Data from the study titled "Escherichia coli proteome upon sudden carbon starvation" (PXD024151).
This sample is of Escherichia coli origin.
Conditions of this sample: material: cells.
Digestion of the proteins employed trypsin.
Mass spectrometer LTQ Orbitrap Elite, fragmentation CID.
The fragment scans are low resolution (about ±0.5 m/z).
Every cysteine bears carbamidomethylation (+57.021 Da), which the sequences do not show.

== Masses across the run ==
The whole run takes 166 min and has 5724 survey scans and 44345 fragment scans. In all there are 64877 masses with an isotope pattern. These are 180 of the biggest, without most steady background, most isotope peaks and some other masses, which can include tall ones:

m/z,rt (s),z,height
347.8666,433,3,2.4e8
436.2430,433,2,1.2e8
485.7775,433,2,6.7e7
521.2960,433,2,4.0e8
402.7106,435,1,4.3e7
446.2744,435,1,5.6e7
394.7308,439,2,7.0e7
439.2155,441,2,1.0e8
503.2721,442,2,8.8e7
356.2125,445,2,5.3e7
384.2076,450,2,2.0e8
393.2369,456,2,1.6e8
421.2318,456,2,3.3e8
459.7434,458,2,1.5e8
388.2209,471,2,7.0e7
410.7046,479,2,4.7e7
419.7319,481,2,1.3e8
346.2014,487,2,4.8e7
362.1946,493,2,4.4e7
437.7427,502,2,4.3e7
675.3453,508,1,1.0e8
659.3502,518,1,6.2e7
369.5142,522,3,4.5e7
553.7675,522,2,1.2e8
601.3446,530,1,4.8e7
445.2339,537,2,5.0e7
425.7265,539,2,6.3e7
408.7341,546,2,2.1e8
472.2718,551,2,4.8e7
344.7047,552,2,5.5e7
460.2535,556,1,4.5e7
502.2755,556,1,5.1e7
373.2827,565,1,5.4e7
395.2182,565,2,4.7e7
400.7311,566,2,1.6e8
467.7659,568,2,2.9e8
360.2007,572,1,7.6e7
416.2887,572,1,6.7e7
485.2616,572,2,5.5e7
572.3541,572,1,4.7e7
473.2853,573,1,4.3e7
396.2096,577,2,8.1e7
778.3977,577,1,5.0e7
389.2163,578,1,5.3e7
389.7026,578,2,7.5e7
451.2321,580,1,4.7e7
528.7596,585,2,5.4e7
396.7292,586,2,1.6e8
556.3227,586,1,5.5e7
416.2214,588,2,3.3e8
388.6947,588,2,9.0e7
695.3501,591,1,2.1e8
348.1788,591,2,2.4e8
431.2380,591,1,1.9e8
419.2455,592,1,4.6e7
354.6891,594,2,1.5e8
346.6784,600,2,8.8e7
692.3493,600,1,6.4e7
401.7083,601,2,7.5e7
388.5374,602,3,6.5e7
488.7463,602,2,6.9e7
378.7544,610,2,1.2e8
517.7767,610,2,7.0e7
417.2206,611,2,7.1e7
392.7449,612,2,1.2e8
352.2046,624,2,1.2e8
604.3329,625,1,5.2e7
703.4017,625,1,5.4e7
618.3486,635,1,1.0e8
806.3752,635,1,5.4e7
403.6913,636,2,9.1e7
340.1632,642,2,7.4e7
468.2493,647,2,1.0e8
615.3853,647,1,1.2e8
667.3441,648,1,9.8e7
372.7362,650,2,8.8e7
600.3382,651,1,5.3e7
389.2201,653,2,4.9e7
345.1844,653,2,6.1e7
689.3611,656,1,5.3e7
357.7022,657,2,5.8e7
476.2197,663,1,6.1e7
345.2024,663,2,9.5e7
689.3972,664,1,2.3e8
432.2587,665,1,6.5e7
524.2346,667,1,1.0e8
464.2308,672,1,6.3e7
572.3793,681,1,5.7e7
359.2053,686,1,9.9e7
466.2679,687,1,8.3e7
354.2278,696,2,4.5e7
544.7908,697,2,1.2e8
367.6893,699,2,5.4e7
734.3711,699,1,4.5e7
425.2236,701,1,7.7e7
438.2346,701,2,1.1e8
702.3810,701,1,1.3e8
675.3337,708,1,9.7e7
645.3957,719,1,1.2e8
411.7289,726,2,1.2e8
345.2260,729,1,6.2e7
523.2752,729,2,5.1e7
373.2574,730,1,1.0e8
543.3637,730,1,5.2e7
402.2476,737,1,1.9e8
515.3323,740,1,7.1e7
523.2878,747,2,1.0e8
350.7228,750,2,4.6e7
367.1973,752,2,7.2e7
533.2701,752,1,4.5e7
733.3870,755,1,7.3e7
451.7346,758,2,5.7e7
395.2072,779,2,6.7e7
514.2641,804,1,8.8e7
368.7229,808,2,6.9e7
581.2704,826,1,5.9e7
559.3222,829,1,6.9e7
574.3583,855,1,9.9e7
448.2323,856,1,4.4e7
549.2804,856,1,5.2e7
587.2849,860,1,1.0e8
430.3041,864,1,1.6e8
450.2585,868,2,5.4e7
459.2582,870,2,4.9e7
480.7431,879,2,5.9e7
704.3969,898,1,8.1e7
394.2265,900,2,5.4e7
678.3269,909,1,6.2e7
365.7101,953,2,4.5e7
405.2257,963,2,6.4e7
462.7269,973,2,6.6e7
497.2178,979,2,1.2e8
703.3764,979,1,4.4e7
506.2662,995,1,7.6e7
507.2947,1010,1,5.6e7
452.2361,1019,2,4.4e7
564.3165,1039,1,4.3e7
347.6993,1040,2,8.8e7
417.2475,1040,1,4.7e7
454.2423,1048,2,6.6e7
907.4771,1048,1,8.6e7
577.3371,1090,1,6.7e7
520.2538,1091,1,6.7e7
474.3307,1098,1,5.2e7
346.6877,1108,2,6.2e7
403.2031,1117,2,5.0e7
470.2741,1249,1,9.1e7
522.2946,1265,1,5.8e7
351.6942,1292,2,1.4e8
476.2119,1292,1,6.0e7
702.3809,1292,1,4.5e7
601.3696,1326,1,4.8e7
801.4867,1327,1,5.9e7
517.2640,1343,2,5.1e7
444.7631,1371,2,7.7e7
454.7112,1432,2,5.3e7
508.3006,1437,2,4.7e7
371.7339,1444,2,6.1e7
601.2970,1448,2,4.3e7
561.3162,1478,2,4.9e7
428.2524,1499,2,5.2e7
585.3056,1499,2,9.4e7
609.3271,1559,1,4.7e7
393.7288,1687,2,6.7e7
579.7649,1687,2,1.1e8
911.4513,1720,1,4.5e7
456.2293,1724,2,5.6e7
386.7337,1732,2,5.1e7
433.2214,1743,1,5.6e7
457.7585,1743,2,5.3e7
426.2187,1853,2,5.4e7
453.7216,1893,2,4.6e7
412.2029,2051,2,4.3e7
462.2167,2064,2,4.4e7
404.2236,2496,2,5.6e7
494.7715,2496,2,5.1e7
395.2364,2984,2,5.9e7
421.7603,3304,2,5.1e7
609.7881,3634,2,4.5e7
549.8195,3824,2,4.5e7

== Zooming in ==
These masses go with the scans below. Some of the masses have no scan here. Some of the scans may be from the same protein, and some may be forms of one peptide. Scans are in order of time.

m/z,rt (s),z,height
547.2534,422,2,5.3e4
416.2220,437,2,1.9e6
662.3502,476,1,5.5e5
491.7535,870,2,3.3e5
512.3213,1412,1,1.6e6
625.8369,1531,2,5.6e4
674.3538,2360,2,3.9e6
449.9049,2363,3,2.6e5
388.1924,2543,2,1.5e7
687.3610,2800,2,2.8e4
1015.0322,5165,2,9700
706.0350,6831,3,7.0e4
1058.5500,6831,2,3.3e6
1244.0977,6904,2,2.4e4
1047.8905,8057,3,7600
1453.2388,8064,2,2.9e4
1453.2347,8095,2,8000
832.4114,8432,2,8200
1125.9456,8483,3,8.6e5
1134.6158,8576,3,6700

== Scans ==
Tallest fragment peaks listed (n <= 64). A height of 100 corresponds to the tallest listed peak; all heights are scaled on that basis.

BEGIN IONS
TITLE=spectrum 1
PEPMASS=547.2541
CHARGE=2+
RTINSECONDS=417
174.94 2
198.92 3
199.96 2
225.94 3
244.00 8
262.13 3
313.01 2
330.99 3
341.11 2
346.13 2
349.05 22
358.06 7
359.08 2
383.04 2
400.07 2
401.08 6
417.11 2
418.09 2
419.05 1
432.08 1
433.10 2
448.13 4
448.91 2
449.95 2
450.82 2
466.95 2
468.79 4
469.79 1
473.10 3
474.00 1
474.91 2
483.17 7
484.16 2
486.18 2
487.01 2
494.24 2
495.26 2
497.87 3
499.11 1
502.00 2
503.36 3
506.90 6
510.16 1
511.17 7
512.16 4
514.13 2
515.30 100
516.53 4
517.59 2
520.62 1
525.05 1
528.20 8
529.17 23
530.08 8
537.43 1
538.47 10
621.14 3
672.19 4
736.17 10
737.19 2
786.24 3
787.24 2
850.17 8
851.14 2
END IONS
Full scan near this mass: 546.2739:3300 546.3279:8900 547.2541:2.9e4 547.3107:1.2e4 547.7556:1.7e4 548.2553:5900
What each peak is: 244.00 (y2 +PK), 358.06 (y3 +N), 473.10 (y4 +D), 621.14 (b5), 736.17 (b6 +D), 850.17 (b7 +N), 225.94 (y2-18), 359.08 (y3 M+1), 737.19 (b6 M+1), 851.14 (b7 M+1)
ID: STM(+15.99)REDNPK
Confidence in the match: high, 90%
Source protein: Mannonate dehydratase (uxuA, P24215)

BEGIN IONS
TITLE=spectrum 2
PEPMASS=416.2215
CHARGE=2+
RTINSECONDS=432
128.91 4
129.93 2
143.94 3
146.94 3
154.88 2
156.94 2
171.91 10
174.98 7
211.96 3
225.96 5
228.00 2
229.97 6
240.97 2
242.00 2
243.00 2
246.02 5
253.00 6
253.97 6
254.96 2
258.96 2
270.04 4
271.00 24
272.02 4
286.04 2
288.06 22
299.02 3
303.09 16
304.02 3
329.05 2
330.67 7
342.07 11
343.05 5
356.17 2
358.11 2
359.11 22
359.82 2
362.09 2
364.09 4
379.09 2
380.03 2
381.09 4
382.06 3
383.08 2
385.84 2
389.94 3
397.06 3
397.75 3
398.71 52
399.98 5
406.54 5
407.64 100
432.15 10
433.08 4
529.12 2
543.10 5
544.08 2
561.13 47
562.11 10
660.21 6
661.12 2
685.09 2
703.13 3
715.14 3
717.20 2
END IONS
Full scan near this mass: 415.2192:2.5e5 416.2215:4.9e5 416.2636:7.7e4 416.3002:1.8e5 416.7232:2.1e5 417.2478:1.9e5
What each peak is: 146.94 (y1 +K), 303.09 (y2 +R), 432.15 (y3 +E), 561.13 (y4 +E), 660.21 (y5 +V), 717.20 (y6 +G), 359.11 (y6^2+), 171.91 (b2 +NG), 271.00 (b3 +V), 399.98 (b4 +E), 529.12 (b5 +E), 685.09 (b6 +R), 128.91 (y1-18), 154.88 (b2-17), 253.00 (b3-18), 253.97 (b3-17), 143.94 (a2), 433.08 (y3 M+1), 562.11 (y4 M+1), 661.12 (y5 M+1)
ID: NGVEERK
Confidence in the match: very high, 99%
Source protein: Malate dehydrogenase (mdh, P61891)

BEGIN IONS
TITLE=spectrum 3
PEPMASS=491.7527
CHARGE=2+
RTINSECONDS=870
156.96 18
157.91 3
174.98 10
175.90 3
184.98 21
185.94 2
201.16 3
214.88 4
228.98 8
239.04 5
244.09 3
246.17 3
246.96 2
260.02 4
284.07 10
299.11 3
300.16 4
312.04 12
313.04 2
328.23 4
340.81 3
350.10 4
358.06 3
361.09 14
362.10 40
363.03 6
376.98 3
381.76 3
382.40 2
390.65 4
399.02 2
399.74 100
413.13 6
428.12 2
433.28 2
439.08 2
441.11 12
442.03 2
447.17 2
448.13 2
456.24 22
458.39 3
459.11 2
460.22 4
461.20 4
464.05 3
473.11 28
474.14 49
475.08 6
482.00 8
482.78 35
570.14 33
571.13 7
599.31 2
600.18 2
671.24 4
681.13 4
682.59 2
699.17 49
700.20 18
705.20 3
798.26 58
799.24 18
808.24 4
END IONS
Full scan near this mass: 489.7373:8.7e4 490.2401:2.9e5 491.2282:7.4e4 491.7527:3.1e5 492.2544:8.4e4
What each peak is: 174.98 (y1 +R), 312.04 (y2 +H), 441.11 (y3 +E), 570.14 (y4 +E), 699.17 (y5 +E), 798.26 (y6 +V), 399.74 (y6^2+), 456.24 (y7^2+ +I), 184.98 (b2 +AI), 284.07 (b3 +V), 413.13 (b4 +E), 671.24 (b6 +EE), 808.24 (b7 +H), 681.13 (y5-18), 156.96 (y1-18 or a2), 482.78 (precursor-18^2+), 442.03 (y3 M+1), 571.13 (y4 M+1), 700.20 (y5 M+1), 799.24 (y6 M+1)
ID: AIVEEEHR
Confidence in the match: very high, 99%
Source protein: Mannonate dehydratase (uxuA, P24215)

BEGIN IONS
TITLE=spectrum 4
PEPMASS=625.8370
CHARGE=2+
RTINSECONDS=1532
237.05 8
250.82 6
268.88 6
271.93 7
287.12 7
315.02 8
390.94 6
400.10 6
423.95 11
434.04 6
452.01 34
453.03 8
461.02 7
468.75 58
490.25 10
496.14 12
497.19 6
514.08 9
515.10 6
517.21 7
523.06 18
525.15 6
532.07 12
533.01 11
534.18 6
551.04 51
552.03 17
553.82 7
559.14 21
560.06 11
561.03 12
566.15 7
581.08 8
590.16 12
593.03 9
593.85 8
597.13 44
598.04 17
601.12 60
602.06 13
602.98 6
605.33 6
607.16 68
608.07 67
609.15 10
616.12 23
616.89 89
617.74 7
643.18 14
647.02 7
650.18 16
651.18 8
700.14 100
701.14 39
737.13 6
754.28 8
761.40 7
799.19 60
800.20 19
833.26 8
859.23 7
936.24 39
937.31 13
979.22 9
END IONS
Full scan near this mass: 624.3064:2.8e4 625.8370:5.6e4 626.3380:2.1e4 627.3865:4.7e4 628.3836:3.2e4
What each peak is: 271.93 (y2 +PR), 514.08 (y4 +NQ), 601.12 (y5 +S), 700.14 (y6 +V), 799.19 (y7 +V), 936.24 (y8 +H), 468.75 (y8^2+), 525.15 (y9^2+ +I), 597.13 (y11^2+ +SG), 315.02 (b4), 452.01 (b5 +H), 551.04 (b6 +V), 650.18 (b7 +V), 737.13 (b8 +S), 979.22 (b10 +NQ), 490.25 (b10^2+), 496.14 (y4-18), 434.04 (b5-18), 833.26 (b9-18), 423.95 (a5), 523.06 (a6), 616.89 (precursor-18^2+), 453.03 (b5 M+1), 552.03 (b6 M+1), 602.06 (y5 M+1), 651.18 (b7 M+1), 701.14 (y6 M+1), 800.20 (y7 M+1), 937.31 (y8 M+1)
ID: GSGIHVVSNQPR
Confidence in the match: very high, 99%
Source protein: Exu regulon transcriptional regulator (exuR, P0ACL3)

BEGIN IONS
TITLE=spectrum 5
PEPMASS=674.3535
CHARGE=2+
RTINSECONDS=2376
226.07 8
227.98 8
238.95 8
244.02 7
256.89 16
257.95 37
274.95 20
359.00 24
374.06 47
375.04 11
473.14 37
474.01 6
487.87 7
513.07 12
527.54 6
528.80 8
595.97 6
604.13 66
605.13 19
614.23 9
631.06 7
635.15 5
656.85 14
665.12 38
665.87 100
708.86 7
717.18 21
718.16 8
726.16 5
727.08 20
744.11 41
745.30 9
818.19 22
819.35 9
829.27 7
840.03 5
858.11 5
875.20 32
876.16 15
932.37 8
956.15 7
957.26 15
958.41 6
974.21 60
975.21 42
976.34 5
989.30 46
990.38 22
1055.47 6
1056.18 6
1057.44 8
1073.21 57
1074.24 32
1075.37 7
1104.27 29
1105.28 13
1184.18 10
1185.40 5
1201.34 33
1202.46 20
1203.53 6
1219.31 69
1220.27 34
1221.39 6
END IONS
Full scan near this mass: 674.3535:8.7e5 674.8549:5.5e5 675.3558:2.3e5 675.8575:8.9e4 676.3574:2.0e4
What each peak is: 274.95 (y2 +QK), 374.06 (y3 +V), 473.14 (y4 +V), 604.13 (y5 +M), 717.18 (y6 +I), 818.19 (y7 +T), 932.37 (y8 +N), 989.30 (y9 +G), 1104.27 (y10 +D), 1219.31 (y11 +D), 244.02 (b2 +KD), 631.06 (b6), 744.11 (b7 +I), 875.20 (b8 +M), 974.21 (b9 +V), 1073.21 (b10 +V), 1201.34 (b11 +Q), 256.89 (y2-18), 257.95 (y2-17), 513.07 (b5-17), 726.16 (b7-18), 727.08 (b7-17), 858.11 (b8-17), 956.15 (b9-18), 957.26 (b9-17), 1056.18 (b10-17), 359.00 (b3 or y6^2+), 665.12 (precursor-18^2+), 375.04 (y3 M+1), 474.01 (y4 M+1), 605.13 (y5 M+1), 718.16 (y6 M+1), 745.30 (b7 M+1), 819.35 (y7 M+1), 876.16 (b8 M+1), 958.41 (b9-17 M+1), 975.21 (b9 M+1), 990.38 (y9 M+1), 1074.24 (b10 M+1), 1105.28 (y10 M+1), 1202.46 (b11 M+1), 1220.27 (y11 M+1)
ID: KDDGNTIMVVQK
Confidence in the match: very high, 99%
Source protein: Outer membrane lipoprotein SlyB (slyB, P0A906)

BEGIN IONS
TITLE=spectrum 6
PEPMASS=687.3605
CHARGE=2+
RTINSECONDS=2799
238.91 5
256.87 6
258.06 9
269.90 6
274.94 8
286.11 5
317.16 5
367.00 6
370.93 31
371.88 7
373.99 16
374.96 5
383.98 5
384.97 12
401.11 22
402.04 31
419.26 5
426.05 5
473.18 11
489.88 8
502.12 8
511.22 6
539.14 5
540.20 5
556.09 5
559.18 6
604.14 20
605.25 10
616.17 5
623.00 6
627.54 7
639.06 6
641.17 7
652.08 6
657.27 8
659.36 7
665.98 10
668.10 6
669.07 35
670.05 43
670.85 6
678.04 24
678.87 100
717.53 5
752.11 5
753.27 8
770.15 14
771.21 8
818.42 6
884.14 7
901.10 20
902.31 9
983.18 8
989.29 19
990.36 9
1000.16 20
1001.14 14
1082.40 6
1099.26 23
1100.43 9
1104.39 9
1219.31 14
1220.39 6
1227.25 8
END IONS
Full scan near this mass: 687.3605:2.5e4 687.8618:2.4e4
Compared with scan 5, the neutral mass is about 26.01 Da heavier. Recurring here: scan 5's y2, y3, y4, y5, y9, y10 and y11. Shifted by that mass: that scan's b2 to 269.90, b7 to 770.15, b8 to 901.10, b9 to 1000.16, b10 to 1099.26.
What each peak is: 274.94 (y2 +QK), 373.99 (y3 +V), 473.18 (y4 +V), 604.14 (y5 +M), 989.29 (y9), 1104.39 (y10 +D), 1219.31 (y11 +D), 269.90 (b2 +(+26.02)-KD), 384.97 (b3 +D), 556.09 (b5 +GN), 770.15 (b7 +TI), 901.10 (b8 +M), 1000.16 (b9 +V), 1099.26 (b10 +V), 1227.25 (b11 +Q), 256.87 (y2-18), 367.00 (b3-18), 639.06 (b6-18), 752.11 (b7-18), 884.14 (b8-17), 983.18 (b9-17), 1082.40 (b10-17), 678.04 (precursor-18^2+), 374.96 (y3 M+1), 605.25 (y5 M+1), 771.21 (b7 M+1), 990.36 (y9 M+1), 1001.14 (b9 M+1), 1100.43 (b10 M+1), 1220.39 (y11 M+1)
ID: (+26.02)-KDDGNTIMVVQK
Confidence in the match: high, 85%
Source protein: Outer membrane lipoprotein SlyB (slyB, P0A906)

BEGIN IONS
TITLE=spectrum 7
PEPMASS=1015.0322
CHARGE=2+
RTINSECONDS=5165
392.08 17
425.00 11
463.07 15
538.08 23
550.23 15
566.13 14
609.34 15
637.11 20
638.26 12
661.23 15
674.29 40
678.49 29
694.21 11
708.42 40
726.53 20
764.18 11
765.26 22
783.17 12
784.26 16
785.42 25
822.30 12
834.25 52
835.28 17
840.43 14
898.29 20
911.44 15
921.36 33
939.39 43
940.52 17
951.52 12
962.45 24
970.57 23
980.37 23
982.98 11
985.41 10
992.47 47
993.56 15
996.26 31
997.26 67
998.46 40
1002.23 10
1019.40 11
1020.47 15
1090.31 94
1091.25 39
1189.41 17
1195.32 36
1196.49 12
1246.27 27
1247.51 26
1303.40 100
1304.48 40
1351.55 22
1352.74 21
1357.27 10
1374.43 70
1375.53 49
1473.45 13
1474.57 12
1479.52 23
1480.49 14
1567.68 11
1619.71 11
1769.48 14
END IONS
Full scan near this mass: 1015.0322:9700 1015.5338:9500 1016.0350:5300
What each peak is: 392.08 (y3 +MNK), 463.07 (y4 +A), 550.23 (y5 +S), 834.25 (y8 +GVQ), 962.45 (y9 +Q), 1019.40 (y10 +G), 1090.31 (y11 +A), 1189.41 (y12 +V), 1246.27 (y13 +G), 1303.40 (y14 +G), 1374.43 (y15 +A), 1473.45 (y16 +V), 783.17 (b10), 840.43 (b11 +G), 939.39 (b12 +V), 1195.32 (b15 +AGQ), 1351.55 (b17 +GV), 1479.52 (b18 +Q), 1002.23 (y10-17), 538.08 (b7-18), 637.11 (b8-18), 765.26 (b10-18), 822.30 (b11-18), 921.36 (b12-18), 992.47 (b13-18), 1619.71 (b20-18), 835.28 (y8 M+1), 940.52 (b12 M+1), 993.56 (b13-18 M+1), 1091.25 (y11 M+1), 1196.49 (b15 M+1), 1304.48 (y14 M+1), 1352.74 (b17 M+1), 1375.53 (y15 M+1), 1474.57 (y16 M+1), 1480.49 (b18 M+1)
ID: LATAAGAVAGGVAGQGVQSAMNK
Confidence in the match: very high, 99%
Source protein: Outer membrane lipoprotein SlyB (slyB, P0A906)

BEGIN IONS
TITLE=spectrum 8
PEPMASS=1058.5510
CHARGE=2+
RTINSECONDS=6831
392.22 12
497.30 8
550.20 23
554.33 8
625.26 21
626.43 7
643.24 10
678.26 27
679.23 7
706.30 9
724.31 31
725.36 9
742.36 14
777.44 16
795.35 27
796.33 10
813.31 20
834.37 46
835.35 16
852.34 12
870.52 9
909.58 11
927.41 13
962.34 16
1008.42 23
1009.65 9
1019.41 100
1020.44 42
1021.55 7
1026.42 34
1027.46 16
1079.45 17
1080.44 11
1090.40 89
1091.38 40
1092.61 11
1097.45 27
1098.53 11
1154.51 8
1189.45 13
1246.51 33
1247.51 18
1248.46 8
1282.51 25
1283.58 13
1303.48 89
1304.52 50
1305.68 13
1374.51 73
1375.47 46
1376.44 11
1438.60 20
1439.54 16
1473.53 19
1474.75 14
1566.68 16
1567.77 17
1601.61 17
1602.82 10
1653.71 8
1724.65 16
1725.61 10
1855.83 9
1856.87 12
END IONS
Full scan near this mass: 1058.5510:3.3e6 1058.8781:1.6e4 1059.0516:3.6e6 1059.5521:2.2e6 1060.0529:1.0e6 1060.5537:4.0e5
Compared with scan 7, this peptide measures about 87.04 Da heavier. Shared peaks include that scan's y9, y10, y11, y12, y13, y14, y15 and y16. Shifted by that mass: scan 7's b11 to 927.41 (b12 here), b12 to 1026.42 (b13 here), b15 to 1282.51 (b16 here), b17 to 1438.60 (b18 here), b18 to 1566.68 (b19 here).
What each peak is: 392.22 (y3 +MNK), 550.20 (y5 +SA), 678.26 (y6 +Q), 777.44 (y7 +V), 834.37 (y8 +G), 962.34 (y9 +Q), 1019.41 (y10 +G), 1090.40 (y11 +A), 1189.45 (y12 +V), 1246.51 (y13 +G), 1303.48 (y14 +G), 1374.51 (y15 +A), 1473.53 (y16 +V), 1601.61 (y18 +GA), 643.24 (b8), 742.36 (b9 +V), 813.31 (b10 +A), 927.41 (b12 +GG), 1026.42 (b13 +V), 1097.45 (b14 +A), 1154.51 (b15 +G), 1282.51 (b16 +Q), 1438.60 (b18 +GV), 1566.68 (b19 +Q), 1653.71 (b20 +S), 1724.65 (b21 +A), 1855.83 (b22 +M), 497.30 (b6-18), 554.33 (b7-18), 625.26 (b8-18), 724.31 (b9-18), 795.35 (b10-18), 852.34 (b11-18), 1008.42 (b13-18), 1079.45 (b14-18), 626.43 (b8-18 M+1), 679.23 (y6 M+1), 725.36 (b9-18 M+1), 796.33 (b10-18 M+1), 835.35 (y8 M+1), 1020.44 (y10 M+1), 1027.46 (b13 M+1), 1080.44 (b14-18 M+1), 1091.38 (y11 M+1), 1098.53 (b14 M+1), 1247.51 (y13 M+1), 1283.58 (b16 M+1), 1304.52 (y14 M+1), 1375.47 (y15 M+1), 1439.54 (b18 M+1), 1567.77 (b19 M+1), 1725.61 (b21 M+1), 1856.87 (b22 M+1)
ID: SLATAAGAVAGGVAGQGVQSAMNK
Confidence in the match: very high, 99%
Source protein: Outer membrane lipoprotein SlyB (slyB, P0A906)

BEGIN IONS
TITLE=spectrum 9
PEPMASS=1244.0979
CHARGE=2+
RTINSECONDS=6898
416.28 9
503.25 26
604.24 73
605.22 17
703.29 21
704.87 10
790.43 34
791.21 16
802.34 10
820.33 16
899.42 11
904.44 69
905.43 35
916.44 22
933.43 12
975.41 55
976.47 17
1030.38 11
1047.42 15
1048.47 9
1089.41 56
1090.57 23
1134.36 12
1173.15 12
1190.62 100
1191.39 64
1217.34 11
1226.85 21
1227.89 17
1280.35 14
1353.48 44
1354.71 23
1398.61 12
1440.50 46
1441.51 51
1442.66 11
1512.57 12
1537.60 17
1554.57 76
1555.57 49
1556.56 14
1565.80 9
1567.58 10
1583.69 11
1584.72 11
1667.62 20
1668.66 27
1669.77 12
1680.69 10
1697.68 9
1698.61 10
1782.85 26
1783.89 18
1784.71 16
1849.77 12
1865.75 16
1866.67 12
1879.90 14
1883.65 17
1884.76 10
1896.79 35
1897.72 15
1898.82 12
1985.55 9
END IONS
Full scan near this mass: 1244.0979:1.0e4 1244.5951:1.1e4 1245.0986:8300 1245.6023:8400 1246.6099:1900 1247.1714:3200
What each peak is: 416.28 (y4), 503.25 (y5 +S), 604.24 (y6 +T), 703.29 (y7 +V), 790.43 (y8 +S), 904.44 (y9 +N), 975.41 (y10 +A), 1089.41 (y11 +N), 1190.62 (y12 +T), 1353.48 (y13 +Y), 1440.50 (y14 +S), 1554.57 (y15 +N), 1667.62 (y16 +L), 1782.85 (y17 +D), 1896.79 (y18 +N), 820.33 (b7), 933.43 (b8 +L), 1047.42 (b9 +N), 1134.36 (b10 +S), 1398.61 (b12 +YT), 1512.57 (b13 +N), 1583.69 (b14 +A), 1697.68 (b15 +N), 1883.65 (b17 +SV), 1537.60 (y15-17), 802.34 (b7-18), 916.44 (b8-17), 1030.38 (b9-17), 1280.35 (b11-17), 1680.69 (b15-17), 1865.75 (b17-18), 605.22 (y6 M+1), 905.43 (y9 M+1), 976.47 (y10 M+1), 1048.47 (b9 M+1), 1090.57 (y11 M+1), 1441.51 (y14 M+1), 1555.57 (y15 M+1), 1584.72 (b14 M+1), 1698.61 (b15 M+1), 1783.89 (y17 M+1), 1884.76 (b17 M+1), 1897.72 (y18 M+1)
ID: YNEALNDLNSYTNANSVTSLGAR
Confidence in the match: very high, 99%
Source protein: O-antigen ligase (waaL, P27243)

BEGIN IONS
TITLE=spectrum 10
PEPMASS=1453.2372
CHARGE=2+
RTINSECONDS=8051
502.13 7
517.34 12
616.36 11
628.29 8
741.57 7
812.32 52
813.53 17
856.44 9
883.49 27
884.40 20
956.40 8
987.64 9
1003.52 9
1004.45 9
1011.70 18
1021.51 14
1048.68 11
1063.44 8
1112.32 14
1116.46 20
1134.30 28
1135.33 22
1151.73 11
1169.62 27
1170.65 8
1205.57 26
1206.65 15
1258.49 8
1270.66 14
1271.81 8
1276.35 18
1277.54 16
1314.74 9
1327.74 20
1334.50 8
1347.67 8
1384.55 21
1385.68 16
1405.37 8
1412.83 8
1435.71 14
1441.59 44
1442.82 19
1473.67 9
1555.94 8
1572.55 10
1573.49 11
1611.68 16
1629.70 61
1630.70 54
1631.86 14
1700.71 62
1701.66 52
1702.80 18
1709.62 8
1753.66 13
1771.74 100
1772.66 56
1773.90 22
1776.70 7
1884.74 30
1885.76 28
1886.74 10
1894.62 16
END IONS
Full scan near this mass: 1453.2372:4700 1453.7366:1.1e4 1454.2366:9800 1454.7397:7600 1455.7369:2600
What each peak is: 517.34 (y5), 616.36 (y6 +V), 812.32 (y8 +PV), 883.49 (y9 +A), 1112.32 (y12 +TGA), 1169.62 (y13 +G), 1270.66 (y14 +T), 1327.74 (y15 +G), 1384.55 (y16 +G), 1441.59 (y17 +G), 1572.55 (y18 +M), 1629.70 (y19 +G), 1700.71 (y20 +A), 1771.74 (y21 +A), 1884.74 (y22 +I), 628.29 (b7), 1021.51 (b10 +M(+15.99)VF), 1134.30 (b11 +I), 1205.57 (b12 +A), 1276.35 (b13 +A), 1894.62 (b21), 1611.68 (y19-18), 1753.66 (y21-18), 856.44 (b9-18), 1116.46 (b11-18), 1258.49 (b13-18), 1776.70 (b20-17), 1135.33 (b11 M+1), 1170.65 (y13 M+1), 1206.65 (b12 M+1), 1271.81 (y14 M+1), 1277.54 (b13 M+1), 1385.68 (y16 M+1), 1573.49 (y18 M+1), 1630.70 (y19 M+1), 1701.66 (y20 M+1), 1772.66 (y21 M+1), 1885.76 (y22 M+1)
ID: AALEGADM(+15.99)VFIAAGMGGGTGTGAAPVVAEVAK
Confidence in the match: very high, 99%
Source protein: Cell division protein FtsZ (ftsZ, P0A9A8)

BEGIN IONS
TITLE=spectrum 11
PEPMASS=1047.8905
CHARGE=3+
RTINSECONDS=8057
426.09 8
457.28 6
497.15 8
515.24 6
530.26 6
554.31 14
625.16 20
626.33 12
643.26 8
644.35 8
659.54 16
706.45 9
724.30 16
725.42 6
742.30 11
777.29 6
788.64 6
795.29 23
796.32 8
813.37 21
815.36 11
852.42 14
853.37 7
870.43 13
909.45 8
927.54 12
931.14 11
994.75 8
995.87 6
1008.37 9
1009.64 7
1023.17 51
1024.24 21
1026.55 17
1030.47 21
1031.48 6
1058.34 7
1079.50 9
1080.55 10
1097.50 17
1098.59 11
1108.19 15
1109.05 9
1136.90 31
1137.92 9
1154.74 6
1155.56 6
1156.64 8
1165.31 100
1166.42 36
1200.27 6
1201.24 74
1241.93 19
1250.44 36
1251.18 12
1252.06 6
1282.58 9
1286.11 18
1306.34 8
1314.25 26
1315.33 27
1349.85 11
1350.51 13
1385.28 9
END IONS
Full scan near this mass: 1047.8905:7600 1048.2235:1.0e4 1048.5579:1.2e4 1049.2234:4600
Relative to scan 8, this peptide measures about 1025.56 Da heavier. The peaks in common include scan 8's b8, b9, b10, b12, b13, b14 and b16.
What each peak is: 530.26 (y4), 659.54 (y5 +E), 815.36 (y7 +GV), 788.64 (y14^2+), 994.75 (y18^2+), 1023.17 (y19^2+ +G), 1058.34 (y20^2+ +A), 1108.19 (y21^2+ +V), 1136.90 (y22^2+ +G), 1165.31 (y23^2+ +G), 777.29 (y23^3+), 1250.44 (y25^2+ +VA), 1286.11 (y26^2+ +A), 1314.25 (y27^2+ +G), 1349.85 (y28^2+ +A), 1385.28 (y29^2+ +A), 515.24 (b6), 643.26 (b8 +GA), 742.30 (b9 +V), 813.37 (b10 +A), 870.43 (b11 +G), 927.54 (b12 +G), 1026.55 (b13 +V), 1097.50 (b14 +A), 1282.58 (b16 +GQ), 554.31 (b7-18), 724.30 (b9-18), 909.45 (b12-18), 1079.50 (b14-18), 852.42 (b11-18 or y15^2+), 725.42 (b9-18 M+1), 1098.59 (b14 M+1)
ID: SLATAAGAVAGGVAGQGVQSAMNKTQGVELEIR
Confidence in the match: very high, 99%
Source protein: Outer membrane lipoprotein SlyB (slyB, P0A906)

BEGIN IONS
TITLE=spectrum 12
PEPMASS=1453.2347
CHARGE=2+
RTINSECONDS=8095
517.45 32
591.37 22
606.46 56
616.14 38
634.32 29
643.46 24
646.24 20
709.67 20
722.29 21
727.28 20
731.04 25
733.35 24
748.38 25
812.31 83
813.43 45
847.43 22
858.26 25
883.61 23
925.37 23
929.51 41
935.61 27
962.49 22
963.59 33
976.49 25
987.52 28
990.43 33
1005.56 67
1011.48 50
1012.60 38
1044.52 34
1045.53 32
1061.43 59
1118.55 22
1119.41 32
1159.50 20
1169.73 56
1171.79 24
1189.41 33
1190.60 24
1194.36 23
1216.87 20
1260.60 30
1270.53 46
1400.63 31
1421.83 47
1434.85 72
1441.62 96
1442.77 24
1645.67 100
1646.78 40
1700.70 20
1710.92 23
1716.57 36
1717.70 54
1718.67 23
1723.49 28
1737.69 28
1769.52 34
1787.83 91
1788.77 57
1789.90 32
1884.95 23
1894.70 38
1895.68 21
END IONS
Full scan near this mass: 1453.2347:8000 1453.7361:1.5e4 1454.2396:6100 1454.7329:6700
Same precursor as scan 10. A modification may sit on another residue here, which would move the fragments between the two sites. Recurring here: that scan's b21, y6, y8, y14 and y17.
What each peak is: 616.14 (y6), 812.31 (y8 +PV), 1011.48 (y11 +GAA), 1270.53 (y14 +TGT), 1441.62 (y17 +GGG), 1645.67 (y19 +GM(+15.99)), 1716.57 (y20 +A), 1787.83 (y21 +A), 858.26 (b9), 1118.55 (b11 +FI), 1189.41 (b12 +A), 1260.60 (b13 +A), 1894.70 (b21), 813.43 (y8 M+1), 1012.60 (y11 M+1), 1190.60 (b12 M+1), 1442.77 (y17 M+1), 1646.78 (y19 M+1), 1788.77 (y21 M+1), 1895.68 (b21 M+1)
ID: AALEGADMVFIAAGM(+15.99)GGGTGTGAAPVVAEVAK
Confidence in the match: high, 90%
Source protein: Cell division protein FtsZ (ftsZ, P0A9A8)

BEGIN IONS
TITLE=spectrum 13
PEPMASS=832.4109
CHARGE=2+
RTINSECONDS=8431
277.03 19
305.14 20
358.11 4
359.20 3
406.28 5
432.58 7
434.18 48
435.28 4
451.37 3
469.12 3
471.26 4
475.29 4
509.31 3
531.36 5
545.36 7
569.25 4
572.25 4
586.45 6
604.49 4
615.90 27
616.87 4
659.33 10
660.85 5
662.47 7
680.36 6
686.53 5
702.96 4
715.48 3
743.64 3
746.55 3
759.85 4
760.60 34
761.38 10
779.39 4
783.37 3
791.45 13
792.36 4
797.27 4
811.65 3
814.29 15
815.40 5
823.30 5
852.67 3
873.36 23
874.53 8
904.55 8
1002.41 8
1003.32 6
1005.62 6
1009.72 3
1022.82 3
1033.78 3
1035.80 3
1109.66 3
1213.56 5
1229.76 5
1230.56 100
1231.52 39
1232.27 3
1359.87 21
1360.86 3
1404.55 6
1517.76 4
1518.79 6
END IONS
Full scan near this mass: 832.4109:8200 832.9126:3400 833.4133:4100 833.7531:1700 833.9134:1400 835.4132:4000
What each peak is: 545.36 (y5), 659.33 (y6 +N), 760.60 (y7 +T), 873.36 (y8 +L), 1230.56 (y11 +PME), 615.90 (y11^2+), 1359.87 (y12 +E), 680.36 (y12^2+), 305.14 (b2 +(+26.02)-MF), 434.18 (b3 +E), 531.36 (b4 +P), 662.47 (b5 +M), 791.45 (b6 +E), 904.55 (b7 +L), 1005.62 (b8 +T), 1404.55 (b12), 1517.76 (b13 +I), 1213.56 (y11-17), 277.03 (a2), 406.28 (a3), 435.28 (b3 M+1), 792.36 (b6 M+1), 874.53 (y8 M+1), 1231.52 (y11 M+1), 1360.86 (y12 M+1)
ID: (+26.02)-MFEPMELTNDAVIK
Confidence in the match: high, 90%
Source protein: Cell division protein FtsZ (ftsZ, P0A9A8)

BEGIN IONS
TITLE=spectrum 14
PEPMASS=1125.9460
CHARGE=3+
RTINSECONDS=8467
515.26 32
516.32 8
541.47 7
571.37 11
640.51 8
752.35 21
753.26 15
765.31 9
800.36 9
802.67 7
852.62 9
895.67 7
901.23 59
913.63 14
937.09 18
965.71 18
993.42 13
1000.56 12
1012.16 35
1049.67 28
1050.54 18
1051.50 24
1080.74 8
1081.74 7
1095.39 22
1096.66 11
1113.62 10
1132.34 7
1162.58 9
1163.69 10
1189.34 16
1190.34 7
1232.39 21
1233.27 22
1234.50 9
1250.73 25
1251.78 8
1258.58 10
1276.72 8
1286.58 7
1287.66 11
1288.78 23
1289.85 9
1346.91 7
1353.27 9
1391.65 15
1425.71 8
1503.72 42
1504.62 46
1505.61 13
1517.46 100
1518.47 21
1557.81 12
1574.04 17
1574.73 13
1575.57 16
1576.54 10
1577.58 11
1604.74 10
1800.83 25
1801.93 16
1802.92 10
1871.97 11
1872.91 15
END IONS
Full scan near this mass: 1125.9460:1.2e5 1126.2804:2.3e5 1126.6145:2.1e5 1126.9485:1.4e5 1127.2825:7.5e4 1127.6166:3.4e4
What each peak is: 515.26 (y5), 765.31 (y7 +HI), 965.71 (y9 +LS), 1080.74 (y10 +D), 1250.73 (y12 +AV), 1503.72 (y15 +PGV), 752.35 (y15^2+), 1604.74 (y16 +T), 802.67 (y16^2+), 1800.83 (y18 +PV), 901.23 (y18^2+), 1871.97 (y19 +A), 993.42 (y20^2+ +I), 1132.34 (y22^2+ +YD), 1232.39 (y24^2+ +SL), 1288.78 (y25^2+ +L), 1353.27 (y26^2+ +E), 1425.71 (y28^2+ +GS), 1517.46 (y30^2+ +PS), 1012.16 (y30^3+), 1574.04 (y31^2+ +L), 1049.67 (y31^3+), 800.36 (b8), 1000.56 (b10 +LS), 1113.62 (b11 +L), 1276.72 (b12 +Y), 1391.65 (b13 +D), 1504.62 (b14 +I), 1575.57 (b15 +A), 1872.91 (b18 +PVT), 1162.58 (y11-17), 1095.39 (b11-18), 1258.58 (b12-18), 852.62 (y17^2+ or y8), 516.32 (y5 M+1), 1251.78 (y12 M+1), 1505.61 (b14 M+1), 1576.54 (b15 M+1), 1801.93 (y18 M+1)
ID: TQLPSGSELSLYDIAPVTPGVAVDLSHIPTAVK
Confidence in the match: very high, 99%
Source protein: Malate dehydrogenase (mdh, P61891)

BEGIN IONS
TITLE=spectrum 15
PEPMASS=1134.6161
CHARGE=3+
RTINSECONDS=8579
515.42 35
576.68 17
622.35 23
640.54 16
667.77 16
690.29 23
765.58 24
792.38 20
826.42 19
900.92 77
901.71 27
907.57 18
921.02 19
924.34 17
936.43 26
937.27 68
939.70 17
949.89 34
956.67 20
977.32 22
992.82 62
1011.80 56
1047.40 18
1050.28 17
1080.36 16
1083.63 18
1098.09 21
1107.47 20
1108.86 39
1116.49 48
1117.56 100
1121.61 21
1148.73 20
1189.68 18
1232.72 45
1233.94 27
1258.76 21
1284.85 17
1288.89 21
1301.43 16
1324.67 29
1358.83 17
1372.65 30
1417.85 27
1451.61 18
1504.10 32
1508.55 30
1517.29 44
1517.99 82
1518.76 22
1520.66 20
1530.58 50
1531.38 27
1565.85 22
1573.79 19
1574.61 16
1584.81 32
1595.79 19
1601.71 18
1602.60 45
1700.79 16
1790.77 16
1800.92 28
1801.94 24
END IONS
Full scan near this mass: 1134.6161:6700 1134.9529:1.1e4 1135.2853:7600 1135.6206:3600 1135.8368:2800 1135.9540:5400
What each peak is: 515.42 (y5), 765.58 (y7 +HI), 1504.10 (y15), 1800.92 (y18 +PVT), 900.92 (y18^2+), 936.43 (y19^2+ +A), 992.82 (y20^2+ +I), 1288.89 (y25^2+), 1517.29 (y30^2+), 826.42 (b8), 939.70 (b9 +L), 1417.85 (b13), 1601.71 (b15 +IA), 949.89 (b18^2+ +PVT), 1508.55 (y30-18^2+), 1121.61 (b11-18), 1284.85 (b12-18), 1584.81 (b15-17), 1573.79 (y31^2+ or a15), 1801.94 (y18 M+1)
ID: (+26.02)-TQLPSGSELSLYDIAPVTPGVAVDLSHIPTAVK
Confidence in the match: very low, 35%
Source protein: Malate dehydrogenase (mdh, P61891), if the peptide is right

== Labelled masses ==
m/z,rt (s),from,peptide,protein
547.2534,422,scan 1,STM(+15.99)REDNPK,uxuA
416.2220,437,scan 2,NGVEERK,mdh
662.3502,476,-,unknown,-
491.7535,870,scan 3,AIVEEEHR,uxuA
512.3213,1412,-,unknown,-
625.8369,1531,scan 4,GSGIHVVSNQPR,exuR
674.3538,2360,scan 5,KDDGNTIMVVQK,slyB
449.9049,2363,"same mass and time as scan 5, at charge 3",KDDGNTIMVVQK,slyB
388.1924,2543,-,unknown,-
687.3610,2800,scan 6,(+26.02)-KDDGNTIMVVQK,slyB
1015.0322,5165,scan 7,LATAAGAVAGGVAGQGVQSAMNK,slyB
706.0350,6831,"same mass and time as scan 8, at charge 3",SLATAAGAVAGGVAGQGVQSAMNK,slyB
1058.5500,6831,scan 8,SLATAAGAVAGGVAGQGVQSAMNK,slyB
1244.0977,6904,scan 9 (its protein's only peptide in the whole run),YNEALNDLNSYTNANSVTSLGAR,waaL (rests on one peptide)
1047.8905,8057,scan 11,SLATAAGAVAGGVAGQGVQSAMNKTQGVELEIR,slyB
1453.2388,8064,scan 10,AALEGADM(+15.99)VFIAAGMGGGTGTGAAPVVAEVAK,ftsZ
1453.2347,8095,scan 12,AALEGADMVFIAAGM(+15.99)GGGTGTGAAPVVAEVAK,ftsZ
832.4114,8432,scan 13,(+26.02)-MFEPMELTNDAVIK,ftsZ
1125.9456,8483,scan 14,TQLPSGSELSLYDIAPVTPGVAVDLSHIPTAVK,mdh
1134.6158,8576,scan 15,(+26.02)-TQLPSGSELSLYDIAPVTPGVAVDLSHIPTAVK (only a guess),"mdh, if the peptide is right"

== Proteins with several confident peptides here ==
- Scans 1 and 3: 2 peptides of Mannonate dehydratase (uxuA, P24215). These scans cover residues 301-309 and 329-336 of its 394 residues.
- Scans 2 and 14: 2 peptides of Malate dehydrogenase (mdh, P61891). These scans cover residues 22-54 and 273-279 of its 312 residues. Scan 15 may belong here too.
- Scans 5, 6, 7, 8 and 11: 4 peptides of Outer membrane lipoprotein SlyB (slyB, P0A906). These scans cover residues 85-129 of its 155 residues.
- Scans 10, 12 and 13: 2 peptides of Cell division protein FtsZ (ftsZ, P0A9A8). These scans cover residues 1-14 and 90-121 of its 383 residues.